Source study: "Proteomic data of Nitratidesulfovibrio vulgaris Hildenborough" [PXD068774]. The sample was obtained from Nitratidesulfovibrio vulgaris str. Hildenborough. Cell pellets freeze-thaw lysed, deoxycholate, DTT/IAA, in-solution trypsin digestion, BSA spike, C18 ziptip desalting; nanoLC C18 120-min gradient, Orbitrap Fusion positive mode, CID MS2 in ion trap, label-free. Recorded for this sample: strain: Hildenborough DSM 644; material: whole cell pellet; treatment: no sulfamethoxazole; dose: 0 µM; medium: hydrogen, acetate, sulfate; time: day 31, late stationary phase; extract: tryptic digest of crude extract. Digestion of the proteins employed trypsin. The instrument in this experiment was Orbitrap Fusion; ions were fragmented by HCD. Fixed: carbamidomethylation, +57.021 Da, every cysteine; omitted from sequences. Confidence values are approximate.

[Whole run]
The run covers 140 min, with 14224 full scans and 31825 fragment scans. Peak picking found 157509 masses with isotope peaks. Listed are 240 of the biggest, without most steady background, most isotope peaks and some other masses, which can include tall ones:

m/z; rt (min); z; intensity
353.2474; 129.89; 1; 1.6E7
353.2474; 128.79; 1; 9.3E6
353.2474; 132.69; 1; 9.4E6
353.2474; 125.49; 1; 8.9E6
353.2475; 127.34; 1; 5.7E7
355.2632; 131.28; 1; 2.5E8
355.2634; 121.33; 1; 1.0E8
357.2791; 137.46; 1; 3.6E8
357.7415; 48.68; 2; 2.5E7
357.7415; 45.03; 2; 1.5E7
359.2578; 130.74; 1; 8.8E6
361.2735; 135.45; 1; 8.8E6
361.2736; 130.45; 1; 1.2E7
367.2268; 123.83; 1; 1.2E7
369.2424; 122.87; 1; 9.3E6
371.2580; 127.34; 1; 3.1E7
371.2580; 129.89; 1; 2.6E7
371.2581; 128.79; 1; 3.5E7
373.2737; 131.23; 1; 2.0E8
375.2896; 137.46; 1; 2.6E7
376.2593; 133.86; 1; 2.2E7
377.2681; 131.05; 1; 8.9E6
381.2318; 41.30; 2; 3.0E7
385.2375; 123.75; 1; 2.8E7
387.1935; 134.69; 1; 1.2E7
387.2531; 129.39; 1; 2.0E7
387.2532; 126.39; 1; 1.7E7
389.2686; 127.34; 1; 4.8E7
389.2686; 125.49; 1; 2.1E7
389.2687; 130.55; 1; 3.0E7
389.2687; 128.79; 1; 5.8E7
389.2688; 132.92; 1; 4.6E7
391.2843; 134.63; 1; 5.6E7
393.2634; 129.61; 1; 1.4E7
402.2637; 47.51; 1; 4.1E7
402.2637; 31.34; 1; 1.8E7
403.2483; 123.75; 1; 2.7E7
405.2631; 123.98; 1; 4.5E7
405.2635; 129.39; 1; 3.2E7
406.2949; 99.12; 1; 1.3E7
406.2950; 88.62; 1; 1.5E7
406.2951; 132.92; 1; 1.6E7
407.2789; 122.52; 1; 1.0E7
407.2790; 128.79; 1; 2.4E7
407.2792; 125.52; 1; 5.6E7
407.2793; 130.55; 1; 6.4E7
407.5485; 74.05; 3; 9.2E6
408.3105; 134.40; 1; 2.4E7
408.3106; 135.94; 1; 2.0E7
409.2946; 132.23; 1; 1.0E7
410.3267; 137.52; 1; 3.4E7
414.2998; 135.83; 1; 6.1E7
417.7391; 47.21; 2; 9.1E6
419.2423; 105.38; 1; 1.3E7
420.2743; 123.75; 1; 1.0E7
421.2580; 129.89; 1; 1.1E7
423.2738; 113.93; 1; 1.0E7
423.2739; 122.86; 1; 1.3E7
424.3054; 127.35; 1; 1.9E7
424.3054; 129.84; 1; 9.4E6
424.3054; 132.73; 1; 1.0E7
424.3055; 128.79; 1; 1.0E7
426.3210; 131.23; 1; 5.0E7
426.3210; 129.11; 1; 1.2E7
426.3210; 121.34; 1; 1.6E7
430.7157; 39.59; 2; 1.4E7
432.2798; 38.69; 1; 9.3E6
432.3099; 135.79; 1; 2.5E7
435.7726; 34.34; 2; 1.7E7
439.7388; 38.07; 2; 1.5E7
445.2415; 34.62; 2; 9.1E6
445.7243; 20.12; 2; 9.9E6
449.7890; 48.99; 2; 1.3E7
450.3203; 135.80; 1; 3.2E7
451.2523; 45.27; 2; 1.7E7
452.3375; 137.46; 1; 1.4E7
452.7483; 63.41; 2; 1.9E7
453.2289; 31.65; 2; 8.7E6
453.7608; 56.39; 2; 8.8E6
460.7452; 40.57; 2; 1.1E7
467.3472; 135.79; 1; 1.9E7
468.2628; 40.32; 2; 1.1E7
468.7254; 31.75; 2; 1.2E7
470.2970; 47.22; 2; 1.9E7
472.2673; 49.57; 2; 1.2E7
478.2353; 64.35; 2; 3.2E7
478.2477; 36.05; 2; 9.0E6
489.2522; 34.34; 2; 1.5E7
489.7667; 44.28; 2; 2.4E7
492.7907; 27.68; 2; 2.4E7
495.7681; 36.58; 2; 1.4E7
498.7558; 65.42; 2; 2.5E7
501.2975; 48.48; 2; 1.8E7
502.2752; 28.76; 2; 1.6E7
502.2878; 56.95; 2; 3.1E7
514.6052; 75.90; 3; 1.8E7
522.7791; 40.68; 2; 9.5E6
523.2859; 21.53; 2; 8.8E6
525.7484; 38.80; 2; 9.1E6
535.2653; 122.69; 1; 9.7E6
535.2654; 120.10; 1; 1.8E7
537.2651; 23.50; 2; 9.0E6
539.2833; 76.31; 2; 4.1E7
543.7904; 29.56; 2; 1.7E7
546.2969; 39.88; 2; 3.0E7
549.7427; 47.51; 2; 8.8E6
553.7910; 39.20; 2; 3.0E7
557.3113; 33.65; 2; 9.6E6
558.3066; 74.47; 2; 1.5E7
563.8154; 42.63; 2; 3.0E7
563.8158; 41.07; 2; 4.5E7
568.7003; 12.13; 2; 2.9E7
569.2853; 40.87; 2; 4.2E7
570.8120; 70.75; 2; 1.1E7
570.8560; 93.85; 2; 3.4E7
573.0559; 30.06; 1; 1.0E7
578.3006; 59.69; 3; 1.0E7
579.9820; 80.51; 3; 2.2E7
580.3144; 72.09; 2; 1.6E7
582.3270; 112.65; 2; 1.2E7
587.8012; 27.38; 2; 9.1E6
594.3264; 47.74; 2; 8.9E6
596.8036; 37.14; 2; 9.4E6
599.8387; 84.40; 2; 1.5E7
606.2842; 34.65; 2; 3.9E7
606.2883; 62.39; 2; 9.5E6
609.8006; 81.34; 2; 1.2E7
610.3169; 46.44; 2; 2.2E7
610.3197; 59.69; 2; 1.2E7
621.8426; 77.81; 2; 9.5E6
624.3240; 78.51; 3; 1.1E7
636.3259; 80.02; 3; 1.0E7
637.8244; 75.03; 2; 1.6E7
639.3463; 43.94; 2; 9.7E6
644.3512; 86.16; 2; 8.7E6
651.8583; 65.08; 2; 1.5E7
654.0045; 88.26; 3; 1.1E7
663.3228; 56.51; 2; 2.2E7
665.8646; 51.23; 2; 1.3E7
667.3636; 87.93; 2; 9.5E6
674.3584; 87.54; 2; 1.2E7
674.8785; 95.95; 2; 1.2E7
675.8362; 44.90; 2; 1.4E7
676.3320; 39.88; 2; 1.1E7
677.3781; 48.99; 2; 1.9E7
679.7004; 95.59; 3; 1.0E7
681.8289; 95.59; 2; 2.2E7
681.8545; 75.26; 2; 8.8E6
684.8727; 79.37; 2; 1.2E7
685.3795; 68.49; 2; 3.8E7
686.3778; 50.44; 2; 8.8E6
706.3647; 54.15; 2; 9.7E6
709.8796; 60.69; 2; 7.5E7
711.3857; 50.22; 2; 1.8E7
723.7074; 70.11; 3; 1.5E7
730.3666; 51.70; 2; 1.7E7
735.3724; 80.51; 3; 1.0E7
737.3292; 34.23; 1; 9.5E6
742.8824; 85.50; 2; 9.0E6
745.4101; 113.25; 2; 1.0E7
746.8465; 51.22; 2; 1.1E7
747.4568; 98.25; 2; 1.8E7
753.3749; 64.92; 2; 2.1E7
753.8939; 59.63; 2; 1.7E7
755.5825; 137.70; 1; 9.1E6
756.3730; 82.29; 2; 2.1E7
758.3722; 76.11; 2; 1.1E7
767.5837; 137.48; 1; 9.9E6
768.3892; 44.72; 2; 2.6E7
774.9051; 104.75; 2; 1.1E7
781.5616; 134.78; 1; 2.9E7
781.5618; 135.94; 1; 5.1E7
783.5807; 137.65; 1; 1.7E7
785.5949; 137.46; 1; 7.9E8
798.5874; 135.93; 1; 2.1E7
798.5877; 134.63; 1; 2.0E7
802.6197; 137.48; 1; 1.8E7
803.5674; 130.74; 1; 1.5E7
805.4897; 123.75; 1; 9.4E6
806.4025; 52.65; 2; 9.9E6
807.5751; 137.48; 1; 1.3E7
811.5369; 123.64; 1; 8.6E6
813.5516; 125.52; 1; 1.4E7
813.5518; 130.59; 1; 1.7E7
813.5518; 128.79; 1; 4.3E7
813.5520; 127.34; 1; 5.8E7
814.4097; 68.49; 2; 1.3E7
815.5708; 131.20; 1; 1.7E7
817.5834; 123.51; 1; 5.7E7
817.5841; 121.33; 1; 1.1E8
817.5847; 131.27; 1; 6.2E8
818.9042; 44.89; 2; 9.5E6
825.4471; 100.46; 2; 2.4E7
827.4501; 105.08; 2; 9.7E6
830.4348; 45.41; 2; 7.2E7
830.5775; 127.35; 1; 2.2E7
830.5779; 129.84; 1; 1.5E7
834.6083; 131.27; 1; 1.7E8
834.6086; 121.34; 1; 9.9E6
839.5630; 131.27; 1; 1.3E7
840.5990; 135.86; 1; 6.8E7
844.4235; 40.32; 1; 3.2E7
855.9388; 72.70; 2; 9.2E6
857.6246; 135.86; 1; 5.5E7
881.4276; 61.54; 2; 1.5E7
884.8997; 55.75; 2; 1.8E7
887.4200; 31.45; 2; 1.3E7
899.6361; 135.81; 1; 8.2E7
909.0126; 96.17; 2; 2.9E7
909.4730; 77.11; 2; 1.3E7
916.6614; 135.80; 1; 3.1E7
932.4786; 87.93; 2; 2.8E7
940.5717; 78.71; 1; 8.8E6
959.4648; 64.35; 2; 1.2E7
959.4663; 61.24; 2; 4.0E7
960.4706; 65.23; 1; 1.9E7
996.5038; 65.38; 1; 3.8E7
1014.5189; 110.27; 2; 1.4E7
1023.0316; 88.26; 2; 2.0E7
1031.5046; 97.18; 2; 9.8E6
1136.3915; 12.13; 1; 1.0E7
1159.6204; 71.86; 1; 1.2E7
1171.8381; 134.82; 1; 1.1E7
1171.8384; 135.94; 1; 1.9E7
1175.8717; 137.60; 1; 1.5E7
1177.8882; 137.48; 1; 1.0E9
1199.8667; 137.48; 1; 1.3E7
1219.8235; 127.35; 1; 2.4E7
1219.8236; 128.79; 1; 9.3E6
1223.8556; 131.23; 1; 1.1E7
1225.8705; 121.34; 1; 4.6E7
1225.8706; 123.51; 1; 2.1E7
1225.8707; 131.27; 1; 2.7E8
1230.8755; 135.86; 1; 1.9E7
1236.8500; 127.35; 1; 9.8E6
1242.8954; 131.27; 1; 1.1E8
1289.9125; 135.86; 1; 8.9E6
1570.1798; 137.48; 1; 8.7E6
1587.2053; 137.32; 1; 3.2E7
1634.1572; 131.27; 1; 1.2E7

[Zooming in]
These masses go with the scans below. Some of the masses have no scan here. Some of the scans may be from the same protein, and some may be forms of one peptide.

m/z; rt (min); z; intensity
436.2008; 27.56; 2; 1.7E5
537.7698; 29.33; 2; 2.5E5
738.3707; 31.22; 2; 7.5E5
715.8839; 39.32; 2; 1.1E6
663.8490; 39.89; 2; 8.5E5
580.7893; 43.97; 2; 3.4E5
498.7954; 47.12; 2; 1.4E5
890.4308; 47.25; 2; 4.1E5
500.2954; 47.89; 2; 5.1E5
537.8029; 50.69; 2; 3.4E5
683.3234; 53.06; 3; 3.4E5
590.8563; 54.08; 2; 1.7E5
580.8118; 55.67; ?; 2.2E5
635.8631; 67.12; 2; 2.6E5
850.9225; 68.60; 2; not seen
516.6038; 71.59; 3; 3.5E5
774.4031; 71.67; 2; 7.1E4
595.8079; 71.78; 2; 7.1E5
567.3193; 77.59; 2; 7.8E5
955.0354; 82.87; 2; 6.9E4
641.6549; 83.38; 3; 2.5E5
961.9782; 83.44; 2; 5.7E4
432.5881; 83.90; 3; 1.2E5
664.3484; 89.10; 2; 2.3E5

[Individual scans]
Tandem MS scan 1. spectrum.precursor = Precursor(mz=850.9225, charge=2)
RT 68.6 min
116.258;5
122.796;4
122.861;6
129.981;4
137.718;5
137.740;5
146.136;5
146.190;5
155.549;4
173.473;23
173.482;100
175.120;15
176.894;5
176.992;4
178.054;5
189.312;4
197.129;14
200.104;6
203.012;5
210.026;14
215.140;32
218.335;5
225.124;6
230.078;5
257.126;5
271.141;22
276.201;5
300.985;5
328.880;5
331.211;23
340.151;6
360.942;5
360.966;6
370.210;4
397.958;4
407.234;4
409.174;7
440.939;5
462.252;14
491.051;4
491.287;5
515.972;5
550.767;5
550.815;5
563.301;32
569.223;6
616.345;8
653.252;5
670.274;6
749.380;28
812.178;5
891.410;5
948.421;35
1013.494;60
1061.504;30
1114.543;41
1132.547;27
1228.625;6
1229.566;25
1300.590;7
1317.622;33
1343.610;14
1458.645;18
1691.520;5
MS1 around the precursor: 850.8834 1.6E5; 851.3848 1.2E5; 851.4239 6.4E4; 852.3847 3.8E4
What each peak is: {"y1": 175.120, "b3": 200.104, "int(GQA)": 257.126, "b4": 271.141, "int(ALGQ)": 370.210, "y6": 616.345, "y8": 891.410, "y9": 948.421, "y10": 1061.504, "y11-H2O": 1114.543, "y11": 1132.547, "y13-NH3": 1300.590, "y13": 1317.622}
Ranking:
  GAAALGQALGCDGLEAAR [99%]
Apparently also in the isolation window: ELDNDTYTWTMGVR (2+), giving y3 331.211, y4 462.252, y5 563.301, y6 749.380, y8 1013.494, y10 1229.566, y11 1343.610, y12 1458.645

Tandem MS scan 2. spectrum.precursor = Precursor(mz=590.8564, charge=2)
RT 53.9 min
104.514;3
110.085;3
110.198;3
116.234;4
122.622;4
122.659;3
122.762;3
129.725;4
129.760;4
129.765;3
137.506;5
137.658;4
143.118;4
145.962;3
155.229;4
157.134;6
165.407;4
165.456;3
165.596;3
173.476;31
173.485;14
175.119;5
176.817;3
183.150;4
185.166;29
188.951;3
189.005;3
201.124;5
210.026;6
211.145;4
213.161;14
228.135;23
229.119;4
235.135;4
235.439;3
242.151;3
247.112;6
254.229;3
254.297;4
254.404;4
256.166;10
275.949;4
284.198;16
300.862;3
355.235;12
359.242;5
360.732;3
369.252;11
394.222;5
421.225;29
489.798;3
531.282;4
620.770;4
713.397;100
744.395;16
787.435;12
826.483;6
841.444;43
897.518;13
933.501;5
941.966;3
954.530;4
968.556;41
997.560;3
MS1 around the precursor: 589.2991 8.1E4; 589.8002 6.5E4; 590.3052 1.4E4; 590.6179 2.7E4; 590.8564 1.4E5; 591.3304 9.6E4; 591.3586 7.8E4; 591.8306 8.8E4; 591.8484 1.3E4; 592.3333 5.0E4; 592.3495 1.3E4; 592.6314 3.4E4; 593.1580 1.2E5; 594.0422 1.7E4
What each peak is: {"y1": 175.119, "a2": 185.166, "b2": 213.161, "int(VAA)": 242.151, "int(AAL)": 256.166, "b3": 284.198, "b4": 355.235, "y3": 359.242, "y7": 713.397, "y8": 826.483, "y9": 897.518, "y10": 968.556}
Ranking:
  LVAALPAADIAR [99%]

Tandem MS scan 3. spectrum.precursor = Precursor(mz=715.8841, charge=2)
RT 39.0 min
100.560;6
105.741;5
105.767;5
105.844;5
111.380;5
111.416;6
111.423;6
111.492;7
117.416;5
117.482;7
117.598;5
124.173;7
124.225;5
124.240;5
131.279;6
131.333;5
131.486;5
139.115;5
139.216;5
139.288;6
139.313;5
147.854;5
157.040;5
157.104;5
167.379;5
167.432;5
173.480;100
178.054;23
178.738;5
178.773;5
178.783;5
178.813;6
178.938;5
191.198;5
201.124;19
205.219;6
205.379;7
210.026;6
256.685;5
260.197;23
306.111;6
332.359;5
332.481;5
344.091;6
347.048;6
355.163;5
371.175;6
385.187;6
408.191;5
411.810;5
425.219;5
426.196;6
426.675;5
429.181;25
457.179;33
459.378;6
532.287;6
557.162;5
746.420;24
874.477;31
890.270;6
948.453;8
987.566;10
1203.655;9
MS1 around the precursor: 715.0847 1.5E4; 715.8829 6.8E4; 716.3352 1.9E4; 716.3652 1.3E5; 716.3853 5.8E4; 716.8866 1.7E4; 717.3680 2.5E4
What each peak is: {"a2": 201.124, "b4-H2O": 355.163, "b5-H2O": 426.196, "y5": 532.287, "y7": 746.420, "y8": 874.477, "y9": 987.566}
Ranking:
  EVGSAIQTIQTGAR [90%]

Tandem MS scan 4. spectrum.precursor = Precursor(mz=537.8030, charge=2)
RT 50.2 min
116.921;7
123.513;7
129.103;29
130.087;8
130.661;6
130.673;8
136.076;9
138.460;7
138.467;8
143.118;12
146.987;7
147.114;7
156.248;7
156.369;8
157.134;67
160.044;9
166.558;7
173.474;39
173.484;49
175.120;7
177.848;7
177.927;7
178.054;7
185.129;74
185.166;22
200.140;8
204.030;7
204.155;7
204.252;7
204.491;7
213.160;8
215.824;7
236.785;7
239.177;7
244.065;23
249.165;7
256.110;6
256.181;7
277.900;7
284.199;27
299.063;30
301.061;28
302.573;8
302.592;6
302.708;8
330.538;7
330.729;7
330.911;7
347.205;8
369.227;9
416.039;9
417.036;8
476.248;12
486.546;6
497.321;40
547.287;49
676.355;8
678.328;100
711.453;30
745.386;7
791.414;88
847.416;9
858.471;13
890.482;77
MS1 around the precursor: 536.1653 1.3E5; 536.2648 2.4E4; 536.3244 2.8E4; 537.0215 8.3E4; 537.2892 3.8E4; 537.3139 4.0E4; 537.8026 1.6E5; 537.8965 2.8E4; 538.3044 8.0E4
What each peak is: {"a2": 157.134, "y1": 175.120, "b2": 185.129, "int(IV-CO)": 185.166, "int(IV)": 213.160, "b3": 284.199, "y3": 347.205, "y4": 476.248, "y5": 547.287, "y6": 678.328, "y7": 791.414, "y8": 890.482}
Ranking:
  AIVLMAEATR [99%]

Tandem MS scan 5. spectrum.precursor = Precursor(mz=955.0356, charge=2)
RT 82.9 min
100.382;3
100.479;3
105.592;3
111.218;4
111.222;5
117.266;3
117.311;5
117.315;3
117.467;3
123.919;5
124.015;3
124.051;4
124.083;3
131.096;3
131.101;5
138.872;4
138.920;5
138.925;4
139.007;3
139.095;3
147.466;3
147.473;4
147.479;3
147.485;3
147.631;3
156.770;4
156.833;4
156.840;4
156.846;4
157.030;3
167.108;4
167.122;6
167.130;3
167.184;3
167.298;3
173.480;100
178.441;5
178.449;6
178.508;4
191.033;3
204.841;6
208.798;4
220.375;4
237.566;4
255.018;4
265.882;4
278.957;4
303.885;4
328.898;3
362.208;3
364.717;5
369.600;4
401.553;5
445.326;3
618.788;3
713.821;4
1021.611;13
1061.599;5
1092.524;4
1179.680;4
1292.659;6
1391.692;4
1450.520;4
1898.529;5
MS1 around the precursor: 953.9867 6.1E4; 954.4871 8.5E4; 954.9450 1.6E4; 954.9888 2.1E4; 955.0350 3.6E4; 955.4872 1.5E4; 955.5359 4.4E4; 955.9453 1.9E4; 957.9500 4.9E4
What each peak is: {"y9": 1021.611, "y11": 1179.680}
Ranking:
  LESISSLASPPPTLEVIR [60%]

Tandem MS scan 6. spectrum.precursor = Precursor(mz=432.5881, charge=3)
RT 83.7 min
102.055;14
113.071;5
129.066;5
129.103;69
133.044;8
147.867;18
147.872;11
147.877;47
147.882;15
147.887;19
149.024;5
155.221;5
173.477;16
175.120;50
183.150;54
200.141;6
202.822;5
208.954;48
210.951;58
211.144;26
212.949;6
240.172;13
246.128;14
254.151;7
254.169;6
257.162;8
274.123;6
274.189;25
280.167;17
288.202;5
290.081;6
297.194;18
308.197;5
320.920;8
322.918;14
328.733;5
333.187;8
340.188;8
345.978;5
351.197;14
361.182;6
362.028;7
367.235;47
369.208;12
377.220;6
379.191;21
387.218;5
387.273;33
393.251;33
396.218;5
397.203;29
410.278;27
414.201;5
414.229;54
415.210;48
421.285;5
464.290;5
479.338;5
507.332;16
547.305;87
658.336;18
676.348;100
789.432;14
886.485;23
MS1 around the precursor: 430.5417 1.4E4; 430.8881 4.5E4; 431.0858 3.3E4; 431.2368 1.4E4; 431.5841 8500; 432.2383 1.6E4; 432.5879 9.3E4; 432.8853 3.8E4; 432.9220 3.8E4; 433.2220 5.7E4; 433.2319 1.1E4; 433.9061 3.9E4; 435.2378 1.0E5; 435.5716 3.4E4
What each peak is: {"E immonium": 102.055, "C(cam) immonium": 133.044, "y1": 175.120, "b2": 200.141, "b5^2": 254.169, "y2-NH3": 257.162, "y2": 274.189, "b3-NH3": 280.167, "b3": 297.194, "int(PLP)": 308.197, "int(PIE)": 340.188, "y3": 387.273, "b4-NH3": 393.251, "b4": 410.278, "int(PLPI)": 421.285, "a5": 479.338, "b5": 507.332, "y4": 547.305, "y5-H2O": 658.336, "y5": 676.348, "y6": 789.432, "y7": 886.485}
Ranking:
  AKPLPIECIVR [98%]

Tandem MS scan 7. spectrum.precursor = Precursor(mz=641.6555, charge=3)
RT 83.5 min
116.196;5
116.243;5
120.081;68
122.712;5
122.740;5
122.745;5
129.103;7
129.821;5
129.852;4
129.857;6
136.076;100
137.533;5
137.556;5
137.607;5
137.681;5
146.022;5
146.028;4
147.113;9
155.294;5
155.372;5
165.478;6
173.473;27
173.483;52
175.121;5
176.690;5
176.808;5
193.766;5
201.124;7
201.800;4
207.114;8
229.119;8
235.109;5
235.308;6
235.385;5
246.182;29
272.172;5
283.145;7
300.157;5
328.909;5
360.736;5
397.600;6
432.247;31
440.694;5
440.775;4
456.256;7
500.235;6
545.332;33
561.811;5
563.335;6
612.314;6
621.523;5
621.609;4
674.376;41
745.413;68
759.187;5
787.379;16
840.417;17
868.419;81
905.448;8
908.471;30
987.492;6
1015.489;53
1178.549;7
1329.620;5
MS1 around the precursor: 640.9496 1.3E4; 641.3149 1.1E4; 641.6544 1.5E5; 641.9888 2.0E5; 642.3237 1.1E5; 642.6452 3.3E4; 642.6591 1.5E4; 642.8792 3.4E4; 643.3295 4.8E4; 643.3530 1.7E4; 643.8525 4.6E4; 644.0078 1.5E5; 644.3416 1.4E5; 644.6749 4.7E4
What each peak is: {"F immonium": 120.081, "y1-H2O": 129.103, "Y immonium": 136.076, "y1": 147.113, "a2": 201.124, "int(YA-CO)": 207.114, "b2": 229.119, "int(YA)": 235.109, "y2": 246.182, "b3": 300.157, "y4": 432.247, "b4": 456.256, "y5": 545.332, "y6": 674.376, "y7": 745.413, "b8": 868.419, "y16^2": 905.448, "y8": 908.471, "a9": 987.492, "b9": 1015.489, "b10": 1178.549}
Ranking:
  LDARPEGEFYAELGEVK [99%]

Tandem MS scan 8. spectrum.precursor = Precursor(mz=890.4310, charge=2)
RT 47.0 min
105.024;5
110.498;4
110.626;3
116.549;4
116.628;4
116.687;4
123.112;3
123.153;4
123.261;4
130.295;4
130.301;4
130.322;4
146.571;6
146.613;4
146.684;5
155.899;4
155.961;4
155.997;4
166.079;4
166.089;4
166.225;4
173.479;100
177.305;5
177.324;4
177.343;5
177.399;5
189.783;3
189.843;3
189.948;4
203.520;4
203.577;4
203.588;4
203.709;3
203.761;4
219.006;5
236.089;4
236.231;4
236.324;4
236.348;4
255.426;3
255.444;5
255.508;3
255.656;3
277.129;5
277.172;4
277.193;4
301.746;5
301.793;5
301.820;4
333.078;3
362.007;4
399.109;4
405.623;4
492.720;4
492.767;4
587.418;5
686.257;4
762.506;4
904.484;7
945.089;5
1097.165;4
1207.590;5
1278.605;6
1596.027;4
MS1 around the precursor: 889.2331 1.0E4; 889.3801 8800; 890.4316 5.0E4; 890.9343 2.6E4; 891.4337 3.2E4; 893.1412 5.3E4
What each peak is: {"y9": 904.484, "y12": 1207.590, "y13": 1278.605}
Ranking:
  IASETADGMTQAASAVTR [60%]

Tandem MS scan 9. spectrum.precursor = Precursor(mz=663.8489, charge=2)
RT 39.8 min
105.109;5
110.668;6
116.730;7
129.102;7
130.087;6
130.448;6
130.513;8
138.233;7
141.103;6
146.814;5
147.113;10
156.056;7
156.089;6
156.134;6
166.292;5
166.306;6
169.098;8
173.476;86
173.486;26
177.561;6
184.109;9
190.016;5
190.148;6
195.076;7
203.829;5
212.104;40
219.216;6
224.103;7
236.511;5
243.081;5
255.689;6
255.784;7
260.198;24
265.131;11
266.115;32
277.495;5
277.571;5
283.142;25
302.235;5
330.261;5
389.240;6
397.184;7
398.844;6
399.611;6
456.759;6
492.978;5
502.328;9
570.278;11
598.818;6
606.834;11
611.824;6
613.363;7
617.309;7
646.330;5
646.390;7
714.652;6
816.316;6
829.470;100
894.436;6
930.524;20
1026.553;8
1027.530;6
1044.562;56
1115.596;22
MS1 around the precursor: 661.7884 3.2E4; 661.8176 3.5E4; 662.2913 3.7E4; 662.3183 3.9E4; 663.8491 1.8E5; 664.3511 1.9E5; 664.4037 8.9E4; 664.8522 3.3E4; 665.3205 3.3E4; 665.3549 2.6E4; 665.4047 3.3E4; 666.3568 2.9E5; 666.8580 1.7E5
What each peak is: {"y1-H2O": 129.102, "y1-NH3": 130.087, "int(PA-CO)": 141.103, "y1": 147.113, "int(PA)": 169.098, "a2": 184.109, "b2-NH3": 195.076, "b2": 212.104, "y2": 260.198, "b3-H2O": 265.131, "b3-NH3": 266.115, "b3": 283.142, "y3": 389.240, "b4": 397.184, "y8-H2O^2": 456.759, "y4": 502.328, "int(PTELE)": 570.278, "y11^2": 606.834, "y5-H2O": 613.363, "y7": 829.470, "y8": 930.524, "y9-H2O": 1026.553, "y9-NH3": 1027.530, "y9": 1044.562, "y10": 1115.596}
Ranking:
  NPANTPTELELK [99%]

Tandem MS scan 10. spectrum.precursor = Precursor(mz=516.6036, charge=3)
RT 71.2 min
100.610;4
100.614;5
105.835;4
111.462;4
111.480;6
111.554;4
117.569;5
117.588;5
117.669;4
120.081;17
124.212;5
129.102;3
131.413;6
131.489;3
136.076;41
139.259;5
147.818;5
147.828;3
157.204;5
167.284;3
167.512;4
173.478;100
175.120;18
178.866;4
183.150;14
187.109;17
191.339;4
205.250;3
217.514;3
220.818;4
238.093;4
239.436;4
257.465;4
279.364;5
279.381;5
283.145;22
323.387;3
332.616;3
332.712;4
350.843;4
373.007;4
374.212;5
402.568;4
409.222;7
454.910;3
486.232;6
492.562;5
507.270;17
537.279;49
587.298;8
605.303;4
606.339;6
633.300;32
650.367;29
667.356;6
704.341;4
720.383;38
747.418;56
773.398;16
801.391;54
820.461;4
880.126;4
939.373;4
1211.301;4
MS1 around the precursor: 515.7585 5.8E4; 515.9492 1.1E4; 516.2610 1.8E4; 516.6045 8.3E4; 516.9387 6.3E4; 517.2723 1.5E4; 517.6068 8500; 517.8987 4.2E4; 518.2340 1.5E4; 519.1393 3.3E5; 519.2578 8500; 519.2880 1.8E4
What each peak is: {"F immonium": 120.081, "Y immonium": 136.076, "y1": 175.120, "a2": 187.109, "y6^2": 374.212, "y3": 409.222, "b4": 486.232, "y4": 537.279, "a5": 605.303, "b5": 633.300, "y5": 650.367, "y11^2": 667.356, "y6": 747.418, "a7": 773.398, "b7": 801.391}
Ranking:
  DVDRFPAPLQAYR [99%]

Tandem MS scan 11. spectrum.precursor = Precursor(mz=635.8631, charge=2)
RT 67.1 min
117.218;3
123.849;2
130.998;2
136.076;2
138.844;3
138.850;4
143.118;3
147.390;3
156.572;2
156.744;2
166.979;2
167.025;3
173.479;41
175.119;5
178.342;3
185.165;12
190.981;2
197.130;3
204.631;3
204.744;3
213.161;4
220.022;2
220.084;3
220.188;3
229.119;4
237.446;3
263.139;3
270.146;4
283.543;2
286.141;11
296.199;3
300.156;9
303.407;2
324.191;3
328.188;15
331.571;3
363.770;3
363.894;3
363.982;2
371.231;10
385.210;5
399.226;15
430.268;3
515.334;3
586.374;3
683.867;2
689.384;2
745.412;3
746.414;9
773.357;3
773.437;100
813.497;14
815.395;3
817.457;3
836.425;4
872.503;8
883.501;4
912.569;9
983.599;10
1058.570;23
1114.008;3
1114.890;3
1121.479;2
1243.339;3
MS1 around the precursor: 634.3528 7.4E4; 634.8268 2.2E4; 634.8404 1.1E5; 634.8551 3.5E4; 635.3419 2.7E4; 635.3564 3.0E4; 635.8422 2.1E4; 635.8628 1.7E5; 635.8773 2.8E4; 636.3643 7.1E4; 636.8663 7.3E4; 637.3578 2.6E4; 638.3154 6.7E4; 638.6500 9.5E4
What each peak is: {"y1": 175.119, "a2": 185.165, "int(VP)": 197.130, "b2": 213.161, "int(LD)": 229.119, "int(DAV)": 286.141, "int(VPV)": 296.199, "int(LDA)": 300.156, "b3": 328.188, "a4": 371.231, "b4": 399.226, "y7": 773.437, "y8": 872.503, "y10": 1058.570}
Ranking:
  VLDAVPVVTAMR [90%]

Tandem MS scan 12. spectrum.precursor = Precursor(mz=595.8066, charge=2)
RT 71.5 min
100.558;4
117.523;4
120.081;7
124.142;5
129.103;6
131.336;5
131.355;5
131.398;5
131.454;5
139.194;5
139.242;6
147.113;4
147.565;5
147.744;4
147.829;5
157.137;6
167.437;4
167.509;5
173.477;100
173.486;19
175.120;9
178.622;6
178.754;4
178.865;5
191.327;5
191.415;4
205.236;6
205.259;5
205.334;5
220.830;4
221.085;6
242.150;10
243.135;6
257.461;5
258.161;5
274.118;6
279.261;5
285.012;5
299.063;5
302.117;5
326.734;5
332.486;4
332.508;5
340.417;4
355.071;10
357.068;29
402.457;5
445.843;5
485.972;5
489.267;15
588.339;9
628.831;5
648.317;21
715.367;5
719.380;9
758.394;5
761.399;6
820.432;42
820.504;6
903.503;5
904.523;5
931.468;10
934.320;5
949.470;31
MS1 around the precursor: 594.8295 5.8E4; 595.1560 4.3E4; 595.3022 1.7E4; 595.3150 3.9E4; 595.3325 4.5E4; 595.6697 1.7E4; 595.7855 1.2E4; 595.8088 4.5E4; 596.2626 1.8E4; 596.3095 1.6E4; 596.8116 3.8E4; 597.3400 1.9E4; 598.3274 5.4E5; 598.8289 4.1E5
What each peak is: {"y1-H2O": 129.103, "y1": 147.113, "b3": 242.150, "y4": 489.267, "y5": 588.339, "y6": 719.380, "y7": 820.432, "y8-H2O": 931.468, "y8": 949.470}
Ranking:
  GAIETMVDNLK [99%]

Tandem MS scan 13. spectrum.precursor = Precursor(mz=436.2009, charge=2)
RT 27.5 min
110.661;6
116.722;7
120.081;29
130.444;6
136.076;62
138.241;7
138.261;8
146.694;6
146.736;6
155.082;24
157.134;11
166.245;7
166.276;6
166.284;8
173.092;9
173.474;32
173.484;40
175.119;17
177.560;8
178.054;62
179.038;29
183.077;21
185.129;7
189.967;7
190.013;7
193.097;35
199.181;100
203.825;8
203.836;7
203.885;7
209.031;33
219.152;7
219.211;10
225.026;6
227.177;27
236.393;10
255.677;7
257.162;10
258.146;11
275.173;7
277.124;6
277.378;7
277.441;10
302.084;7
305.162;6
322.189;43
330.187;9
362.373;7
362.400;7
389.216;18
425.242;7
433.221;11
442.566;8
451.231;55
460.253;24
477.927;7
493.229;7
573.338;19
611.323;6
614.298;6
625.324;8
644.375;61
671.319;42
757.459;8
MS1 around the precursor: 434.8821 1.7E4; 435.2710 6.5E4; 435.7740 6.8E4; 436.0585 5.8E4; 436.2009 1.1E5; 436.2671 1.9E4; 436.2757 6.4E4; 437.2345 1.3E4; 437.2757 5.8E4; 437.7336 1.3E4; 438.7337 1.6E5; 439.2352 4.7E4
What each peak is: {"F immonium": 120.081, "Y immonium": 136.076, "a2": 173.092, "y1": 175.119, "b2-H2O": 183.077, "y2-NH3": 305.162, "y2": 322.189, "y3-H2O": 433.221, "y3": 451.231, "y4": 614.298, "y5": 671.319}
Ranking:
  EAGYEFR [99%]
Apparently also in the isolation window: IIAIANQK (2+), giving b2 227.177, y2 275.173, y3 389.216, y4 460.253, y5 573.338, y6 644.375, y7 757.459

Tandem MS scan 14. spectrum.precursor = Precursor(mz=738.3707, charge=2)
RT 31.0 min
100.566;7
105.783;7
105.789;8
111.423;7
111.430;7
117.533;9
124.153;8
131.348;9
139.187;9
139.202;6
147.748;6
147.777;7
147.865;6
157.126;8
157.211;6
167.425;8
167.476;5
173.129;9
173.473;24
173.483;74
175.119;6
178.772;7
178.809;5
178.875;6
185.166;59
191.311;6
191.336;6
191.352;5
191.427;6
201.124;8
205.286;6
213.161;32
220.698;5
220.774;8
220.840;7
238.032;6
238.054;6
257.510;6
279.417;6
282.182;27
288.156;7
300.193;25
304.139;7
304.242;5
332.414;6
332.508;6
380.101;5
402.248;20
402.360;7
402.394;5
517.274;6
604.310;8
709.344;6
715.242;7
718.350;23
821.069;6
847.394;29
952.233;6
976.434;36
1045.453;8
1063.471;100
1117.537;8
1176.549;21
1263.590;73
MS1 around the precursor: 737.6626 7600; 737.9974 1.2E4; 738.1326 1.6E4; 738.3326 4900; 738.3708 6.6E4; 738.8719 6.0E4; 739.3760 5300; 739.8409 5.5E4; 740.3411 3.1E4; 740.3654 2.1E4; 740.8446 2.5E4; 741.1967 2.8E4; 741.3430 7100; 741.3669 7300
What each peak is: {"int(SL-CO)": 173.129, "y1": 175.119, "a2": 185.166, "int(SL)": 201.124, "b2": 213.161, "b3-H2O": 282.182, "int(SLS)": 288.156, "b3": 300.193, "y3": 402.248, "y4": 517.274, "y5": 604.310, "y6": 718.350, "y7": 847.394, "y8": 976.434, "y9-H2O": 1045.453, "y9": 1063.471, "y10": 1176.549, "y11": 1263.590}
Ranking:
  IVSLSEENSDQVR [99%]

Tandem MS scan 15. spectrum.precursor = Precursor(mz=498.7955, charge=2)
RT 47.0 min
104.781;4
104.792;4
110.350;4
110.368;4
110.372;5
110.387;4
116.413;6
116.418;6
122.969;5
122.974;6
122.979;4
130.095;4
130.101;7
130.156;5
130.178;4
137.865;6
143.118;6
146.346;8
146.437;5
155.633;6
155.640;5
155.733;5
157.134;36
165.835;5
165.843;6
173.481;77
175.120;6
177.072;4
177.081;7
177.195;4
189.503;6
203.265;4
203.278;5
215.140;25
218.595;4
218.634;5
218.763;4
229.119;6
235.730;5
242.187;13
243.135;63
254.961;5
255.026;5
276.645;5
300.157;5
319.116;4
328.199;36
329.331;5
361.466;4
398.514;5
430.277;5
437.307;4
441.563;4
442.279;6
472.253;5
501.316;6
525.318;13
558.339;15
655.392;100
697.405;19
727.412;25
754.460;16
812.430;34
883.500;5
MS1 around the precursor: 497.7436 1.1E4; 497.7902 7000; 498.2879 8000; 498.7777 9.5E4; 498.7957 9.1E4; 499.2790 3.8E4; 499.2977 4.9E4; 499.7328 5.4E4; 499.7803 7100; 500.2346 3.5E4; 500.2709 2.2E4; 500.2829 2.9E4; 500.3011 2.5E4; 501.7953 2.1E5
What each peak is: {"y1": 175.120, "a2": 215.140, "b2": 243.135, "y7^2": 328.199, "y4": 430.277, "y5": 501.316, "y6": 558.339, "y7": 655.392, "y8": 754.460, "y9": 883.500}
Ranking:
  IEVPGAAAIR [99%]

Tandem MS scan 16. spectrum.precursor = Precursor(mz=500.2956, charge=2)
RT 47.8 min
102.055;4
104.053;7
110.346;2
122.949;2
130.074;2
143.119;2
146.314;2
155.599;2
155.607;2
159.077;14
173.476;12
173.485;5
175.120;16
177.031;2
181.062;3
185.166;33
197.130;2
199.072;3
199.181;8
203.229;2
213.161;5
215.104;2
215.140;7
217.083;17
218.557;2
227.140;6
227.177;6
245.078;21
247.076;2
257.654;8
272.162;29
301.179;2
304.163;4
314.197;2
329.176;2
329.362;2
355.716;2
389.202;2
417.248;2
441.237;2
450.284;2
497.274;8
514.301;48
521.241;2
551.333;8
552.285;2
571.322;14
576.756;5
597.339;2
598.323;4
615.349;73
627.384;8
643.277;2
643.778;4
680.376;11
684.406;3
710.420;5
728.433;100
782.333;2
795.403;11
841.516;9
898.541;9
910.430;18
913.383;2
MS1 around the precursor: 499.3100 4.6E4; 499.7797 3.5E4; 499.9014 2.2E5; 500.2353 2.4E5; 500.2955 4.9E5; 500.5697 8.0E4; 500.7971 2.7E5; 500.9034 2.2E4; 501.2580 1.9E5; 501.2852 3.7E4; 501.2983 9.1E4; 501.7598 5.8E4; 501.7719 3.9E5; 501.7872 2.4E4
What each peak is: {"E immonium": 102.055, "b2": 159.077, "y1": 175.120, "int(IT-H2O)": 197.130, "int(II-CO)": 199.181, "int(IT)": 215.140, "int(II)": 227.177, "y4^2": 257.654, "b3": 272.162, "y2": 304.163, "y6-H2O^2": 355.716, "y3": 417.248, "int(TPLE)": 441.237, "y4-NH3": 497.274, "y4": 514.301, "y5-H2O": 597.339, "y5-NH3": 598.323, "y5": 615.349, "y6-H2O": 710.420, "y6": 728.433, "y7": 841.516, "y8": 898.541}
Ranking:
  TGIITPLER [99%]

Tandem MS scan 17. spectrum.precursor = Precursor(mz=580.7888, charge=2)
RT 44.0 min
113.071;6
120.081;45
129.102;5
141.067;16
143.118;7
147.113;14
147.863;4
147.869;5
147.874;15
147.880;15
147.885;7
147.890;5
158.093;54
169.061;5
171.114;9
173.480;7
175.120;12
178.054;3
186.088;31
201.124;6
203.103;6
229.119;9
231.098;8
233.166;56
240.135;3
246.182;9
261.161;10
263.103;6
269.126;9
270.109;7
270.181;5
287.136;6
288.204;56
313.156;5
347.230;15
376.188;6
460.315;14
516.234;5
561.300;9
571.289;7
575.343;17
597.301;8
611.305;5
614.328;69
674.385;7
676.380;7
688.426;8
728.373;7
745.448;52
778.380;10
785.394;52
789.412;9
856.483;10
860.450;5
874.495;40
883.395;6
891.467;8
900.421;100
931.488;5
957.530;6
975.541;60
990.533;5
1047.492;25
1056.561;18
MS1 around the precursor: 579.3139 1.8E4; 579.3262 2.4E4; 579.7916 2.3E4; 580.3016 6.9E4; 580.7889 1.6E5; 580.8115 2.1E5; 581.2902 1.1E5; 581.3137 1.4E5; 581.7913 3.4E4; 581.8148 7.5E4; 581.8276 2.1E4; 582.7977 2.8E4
What each peak is: no assignments
Ranking: unknown
Several fragments fit a peptide of similar m/z: NATEGLDLTVK (2+), giving y1 147.113, b2 186.088, y2 246.182, b3 287.136, y3 347.230, y4 460.315, y5 575.343, y6 688.426, y7 745.448, y9 975.541

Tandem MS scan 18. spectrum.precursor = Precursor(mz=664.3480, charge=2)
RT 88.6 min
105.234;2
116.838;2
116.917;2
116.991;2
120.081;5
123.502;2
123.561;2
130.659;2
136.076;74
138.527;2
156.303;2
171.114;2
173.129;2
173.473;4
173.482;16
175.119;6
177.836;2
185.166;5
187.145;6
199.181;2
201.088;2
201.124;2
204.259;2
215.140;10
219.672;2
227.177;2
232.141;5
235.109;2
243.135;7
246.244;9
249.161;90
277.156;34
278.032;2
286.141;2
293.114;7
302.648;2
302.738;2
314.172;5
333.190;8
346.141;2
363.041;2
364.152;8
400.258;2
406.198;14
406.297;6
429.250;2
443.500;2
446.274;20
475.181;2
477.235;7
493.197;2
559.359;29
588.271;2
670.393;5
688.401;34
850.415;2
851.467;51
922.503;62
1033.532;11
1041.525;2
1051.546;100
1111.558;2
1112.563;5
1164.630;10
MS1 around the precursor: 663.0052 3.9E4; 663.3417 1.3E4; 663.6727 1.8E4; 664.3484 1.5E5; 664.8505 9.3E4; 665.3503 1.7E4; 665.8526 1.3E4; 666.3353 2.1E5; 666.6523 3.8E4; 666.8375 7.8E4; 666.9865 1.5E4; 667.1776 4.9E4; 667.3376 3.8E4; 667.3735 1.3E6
What each peak is: {"Y immonium": 136.076, "y1": 175.119, "int(LT-CO)": 187.145, "int(IL-CO)": 199.181, "int(EA)": 201.088, "int(LT)": 215.140, "int(IL)": 227.177, "y2": 232.141, "int(AY)": 235.109, "int(LE)": 243.135, "a2": 249.161, "b2": 277.156, "int(YE)": 293.114, "int(LEA)": 314.172, "y3": 333.190, "int(EAY-H2O)": 346.141, "int(EAY)": 364.152, "b3": 406.198, "y4-NH3": 429.250, "y4": 446.274, "b4": 477.235, "int(EAYE)": 493.197, "y5": 559.359, "y6-H2O": 670.393, "y6": 688.401, "y7": 851.467, "y8": 922.503, "y9-H2O": 1033.532, "y9": 1051.546, "y10": 1164.630}
Ranking:
  YLEAYEILTGR [99%]

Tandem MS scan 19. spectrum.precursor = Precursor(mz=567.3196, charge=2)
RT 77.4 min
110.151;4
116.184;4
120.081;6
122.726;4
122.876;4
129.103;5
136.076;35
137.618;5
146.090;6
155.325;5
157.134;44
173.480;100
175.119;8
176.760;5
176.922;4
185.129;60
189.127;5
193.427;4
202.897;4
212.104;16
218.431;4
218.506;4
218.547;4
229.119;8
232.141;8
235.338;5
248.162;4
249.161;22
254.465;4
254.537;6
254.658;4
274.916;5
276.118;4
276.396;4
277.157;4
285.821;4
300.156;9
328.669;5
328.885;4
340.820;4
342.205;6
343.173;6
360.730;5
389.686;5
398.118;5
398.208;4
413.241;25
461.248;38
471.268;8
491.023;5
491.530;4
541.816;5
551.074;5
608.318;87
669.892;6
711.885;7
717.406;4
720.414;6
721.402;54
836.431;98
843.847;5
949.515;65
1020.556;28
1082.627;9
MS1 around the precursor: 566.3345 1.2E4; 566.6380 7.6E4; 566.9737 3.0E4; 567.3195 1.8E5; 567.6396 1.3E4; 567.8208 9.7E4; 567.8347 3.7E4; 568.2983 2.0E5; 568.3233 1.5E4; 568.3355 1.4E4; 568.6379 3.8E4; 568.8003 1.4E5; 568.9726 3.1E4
What each peak is: {"F immonium": 120.081, "a2": 157.134, "y1": 175.119, "b2": 185.129, "int(LD)": 229.119, "y2": 232.141, "int(ALD)": 300.156, "int(LDI)": 342.205, "y3-NH3": 343.173, "b4": 413.241, "y4": 461.248, "y5": 608.318, "y6": 721.402, "y7": 836.431, "y8": 949.515, "y9": 1020.556}
Ranking:
  LALDIFTQGR [99%]

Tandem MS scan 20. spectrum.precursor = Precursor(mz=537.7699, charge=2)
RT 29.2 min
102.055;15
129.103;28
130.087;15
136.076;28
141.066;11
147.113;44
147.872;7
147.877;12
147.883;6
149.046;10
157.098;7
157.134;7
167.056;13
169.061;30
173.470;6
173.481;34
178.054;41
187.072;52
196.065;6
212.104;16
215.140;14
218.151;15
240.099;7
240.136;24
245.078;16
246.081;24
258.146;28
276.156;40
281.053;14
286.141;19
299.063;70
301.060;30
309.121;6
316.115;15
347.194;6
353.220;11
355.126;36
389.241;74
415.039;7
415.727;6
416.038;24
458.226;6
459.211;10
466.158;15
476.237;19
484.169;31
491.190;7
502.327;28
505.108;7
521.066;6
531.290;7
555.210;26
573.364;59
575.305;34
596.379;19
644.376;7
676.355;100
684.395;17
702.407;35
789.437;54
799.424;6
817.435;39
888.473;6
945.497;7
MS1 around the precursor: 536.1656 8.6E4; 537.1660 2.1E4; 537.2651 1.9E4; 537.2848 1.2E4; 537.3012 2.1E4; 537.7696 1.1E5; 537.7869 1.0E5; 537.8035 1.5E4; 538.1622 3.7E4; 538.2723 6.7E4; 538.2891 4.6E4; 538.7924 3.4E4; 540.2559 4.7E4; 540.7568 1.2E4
What each peak is: {"a1": 102.055, "y1-H2O": 129.103, "y1-NH3": 130.087, "y1": 147.113, "b2-H2O": 169.061, "b2": 187.072, "b3-H2O": 240.099, "int(DE)": 245.078, "y2-H2O": 258.146, "y2": 276.156, "int(ADE)": 316.115, "b4-H2O": 355.126, "y3": 389.241, "b5-H2O": 484.169, "y4": 502.327, "b6-H2O": 555.210, "y5": 573.364, "y6-H2O": 684.395, "y6": 702.407, "y7-H2O": 799.424, "y7": 817.435, "y8": 888.473, "y9": 945.497}
Ranking:
  EGADEAILEK [99%]
Apparently also in the isolation window: EGVITVEEAK (2+), giving y2 218.151, b3 286.141, y3 347.194, y4 476.237, y5 575.305, y6 676.355, y7 789.437

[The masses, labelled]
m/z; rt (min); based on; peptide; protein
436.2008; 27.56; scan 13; EAGYEFR; Methyl-accepting chemotaxis protein (Q726M4)
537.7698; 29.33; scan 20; EGADEAILEK; Methyl-accepting chemotaxis protein (Q726M4)
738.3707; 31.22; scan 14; IVSLSEENSDQVR; Methyl-accepting chemotaxis protein (Q726M4)
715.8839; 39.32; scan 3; EVGSAIQTIQTGAR; Methyl-accepting chemotaxis protein (Q726M4)
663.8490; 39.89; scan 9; NPANTPTELELK; Methyl-accepting chemotaxis protein (Q726M4)
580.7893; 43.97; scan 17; unknown; -
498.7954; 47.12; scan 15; IEVPGAAAIR; Hydantoinase/oxoprolinase family protein (Q72G32)
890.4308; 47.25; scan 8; IASETADGMTQAASAVTR (uncertain); Methyl-accepting chemotaxis protein (Q726M4), if the peptide is right
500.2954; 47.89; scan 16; TGIITPLER; Methyl-accepting chemotaxis protein (Q726M4)
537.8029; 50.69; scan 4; AIVLMAEATR; Methyl-accepting chemotaxis protein (Q726M4)
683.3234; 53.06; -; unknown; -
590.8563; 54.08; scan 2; LVAALPAADIAR; Sensory box/GGDEF domain/EAL domain protein (Q729B9)
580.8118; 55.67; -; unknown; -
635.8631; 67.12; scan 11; VLDAVPVVTAMR; Methyl-accepting chemotaxis protein (Q726M4)
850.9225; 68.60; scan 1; GAAALGQALGCDGLEAAR; Hydantoinase/oxoprolinase family protein (Q72G32)
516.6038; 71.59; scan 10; DVDRFPAPLQAYR; purC
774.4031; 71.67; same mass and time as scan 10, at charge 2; DVDRFPAPLQAYR; purC
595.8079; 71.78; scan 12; GAIETMVDNLK; Methyl-accepting chemotaxis protein (Q726M4)
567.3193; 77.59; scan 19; LALDIFTQGR; purC
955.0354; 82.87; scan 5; LESISSLASPPPTLEVIR (uncertain); Sensory box/GGDEF domain/EAL domain protein (Q729B9), if the peptide is right
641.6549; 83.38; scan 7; LDARPEGEFYAELGEVK; Methyl-accepting chemotaxis protein (Q726M4)
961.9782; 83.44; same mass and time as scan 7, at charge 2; LDARPEGEFYAELGEVK; Methyl-accepting chemotaxis protein (Q726M4)
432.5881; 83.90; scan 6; AKPLPIECIVR; purC
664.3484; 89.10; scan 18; YLEAYEILTGR; purC

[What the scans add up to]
- Scans 1 and 15: 2 peptides of Hydantoinase/oxoprolinase family protein (DVU_0029, Q72G32). These scans cover residues 116-125 and 457-474 of its 570 residues.
- Scans 3, 4, 7, 9, 11, 12, 13, 14, 16 and 20: 10 peptides of Methyl-accepting chemotaxis protein (DVU_3082, Q726M4). These scans cover residues 20-29, 32-41, 64-75, 83-89, 97-108, 212-220, 233-260, 468-481 and 511-523 of its 587 residues. Scan 8 may belong here too.
- Scans 6, 10, 18 and 19: 4 peptides of Phosphoribosylaminoimidazole-succinocarboxamide synthase (purC, Q72DY4). These scans cover residues 80-92, 105-115, 187-196 and 284-294 of its 298 residues.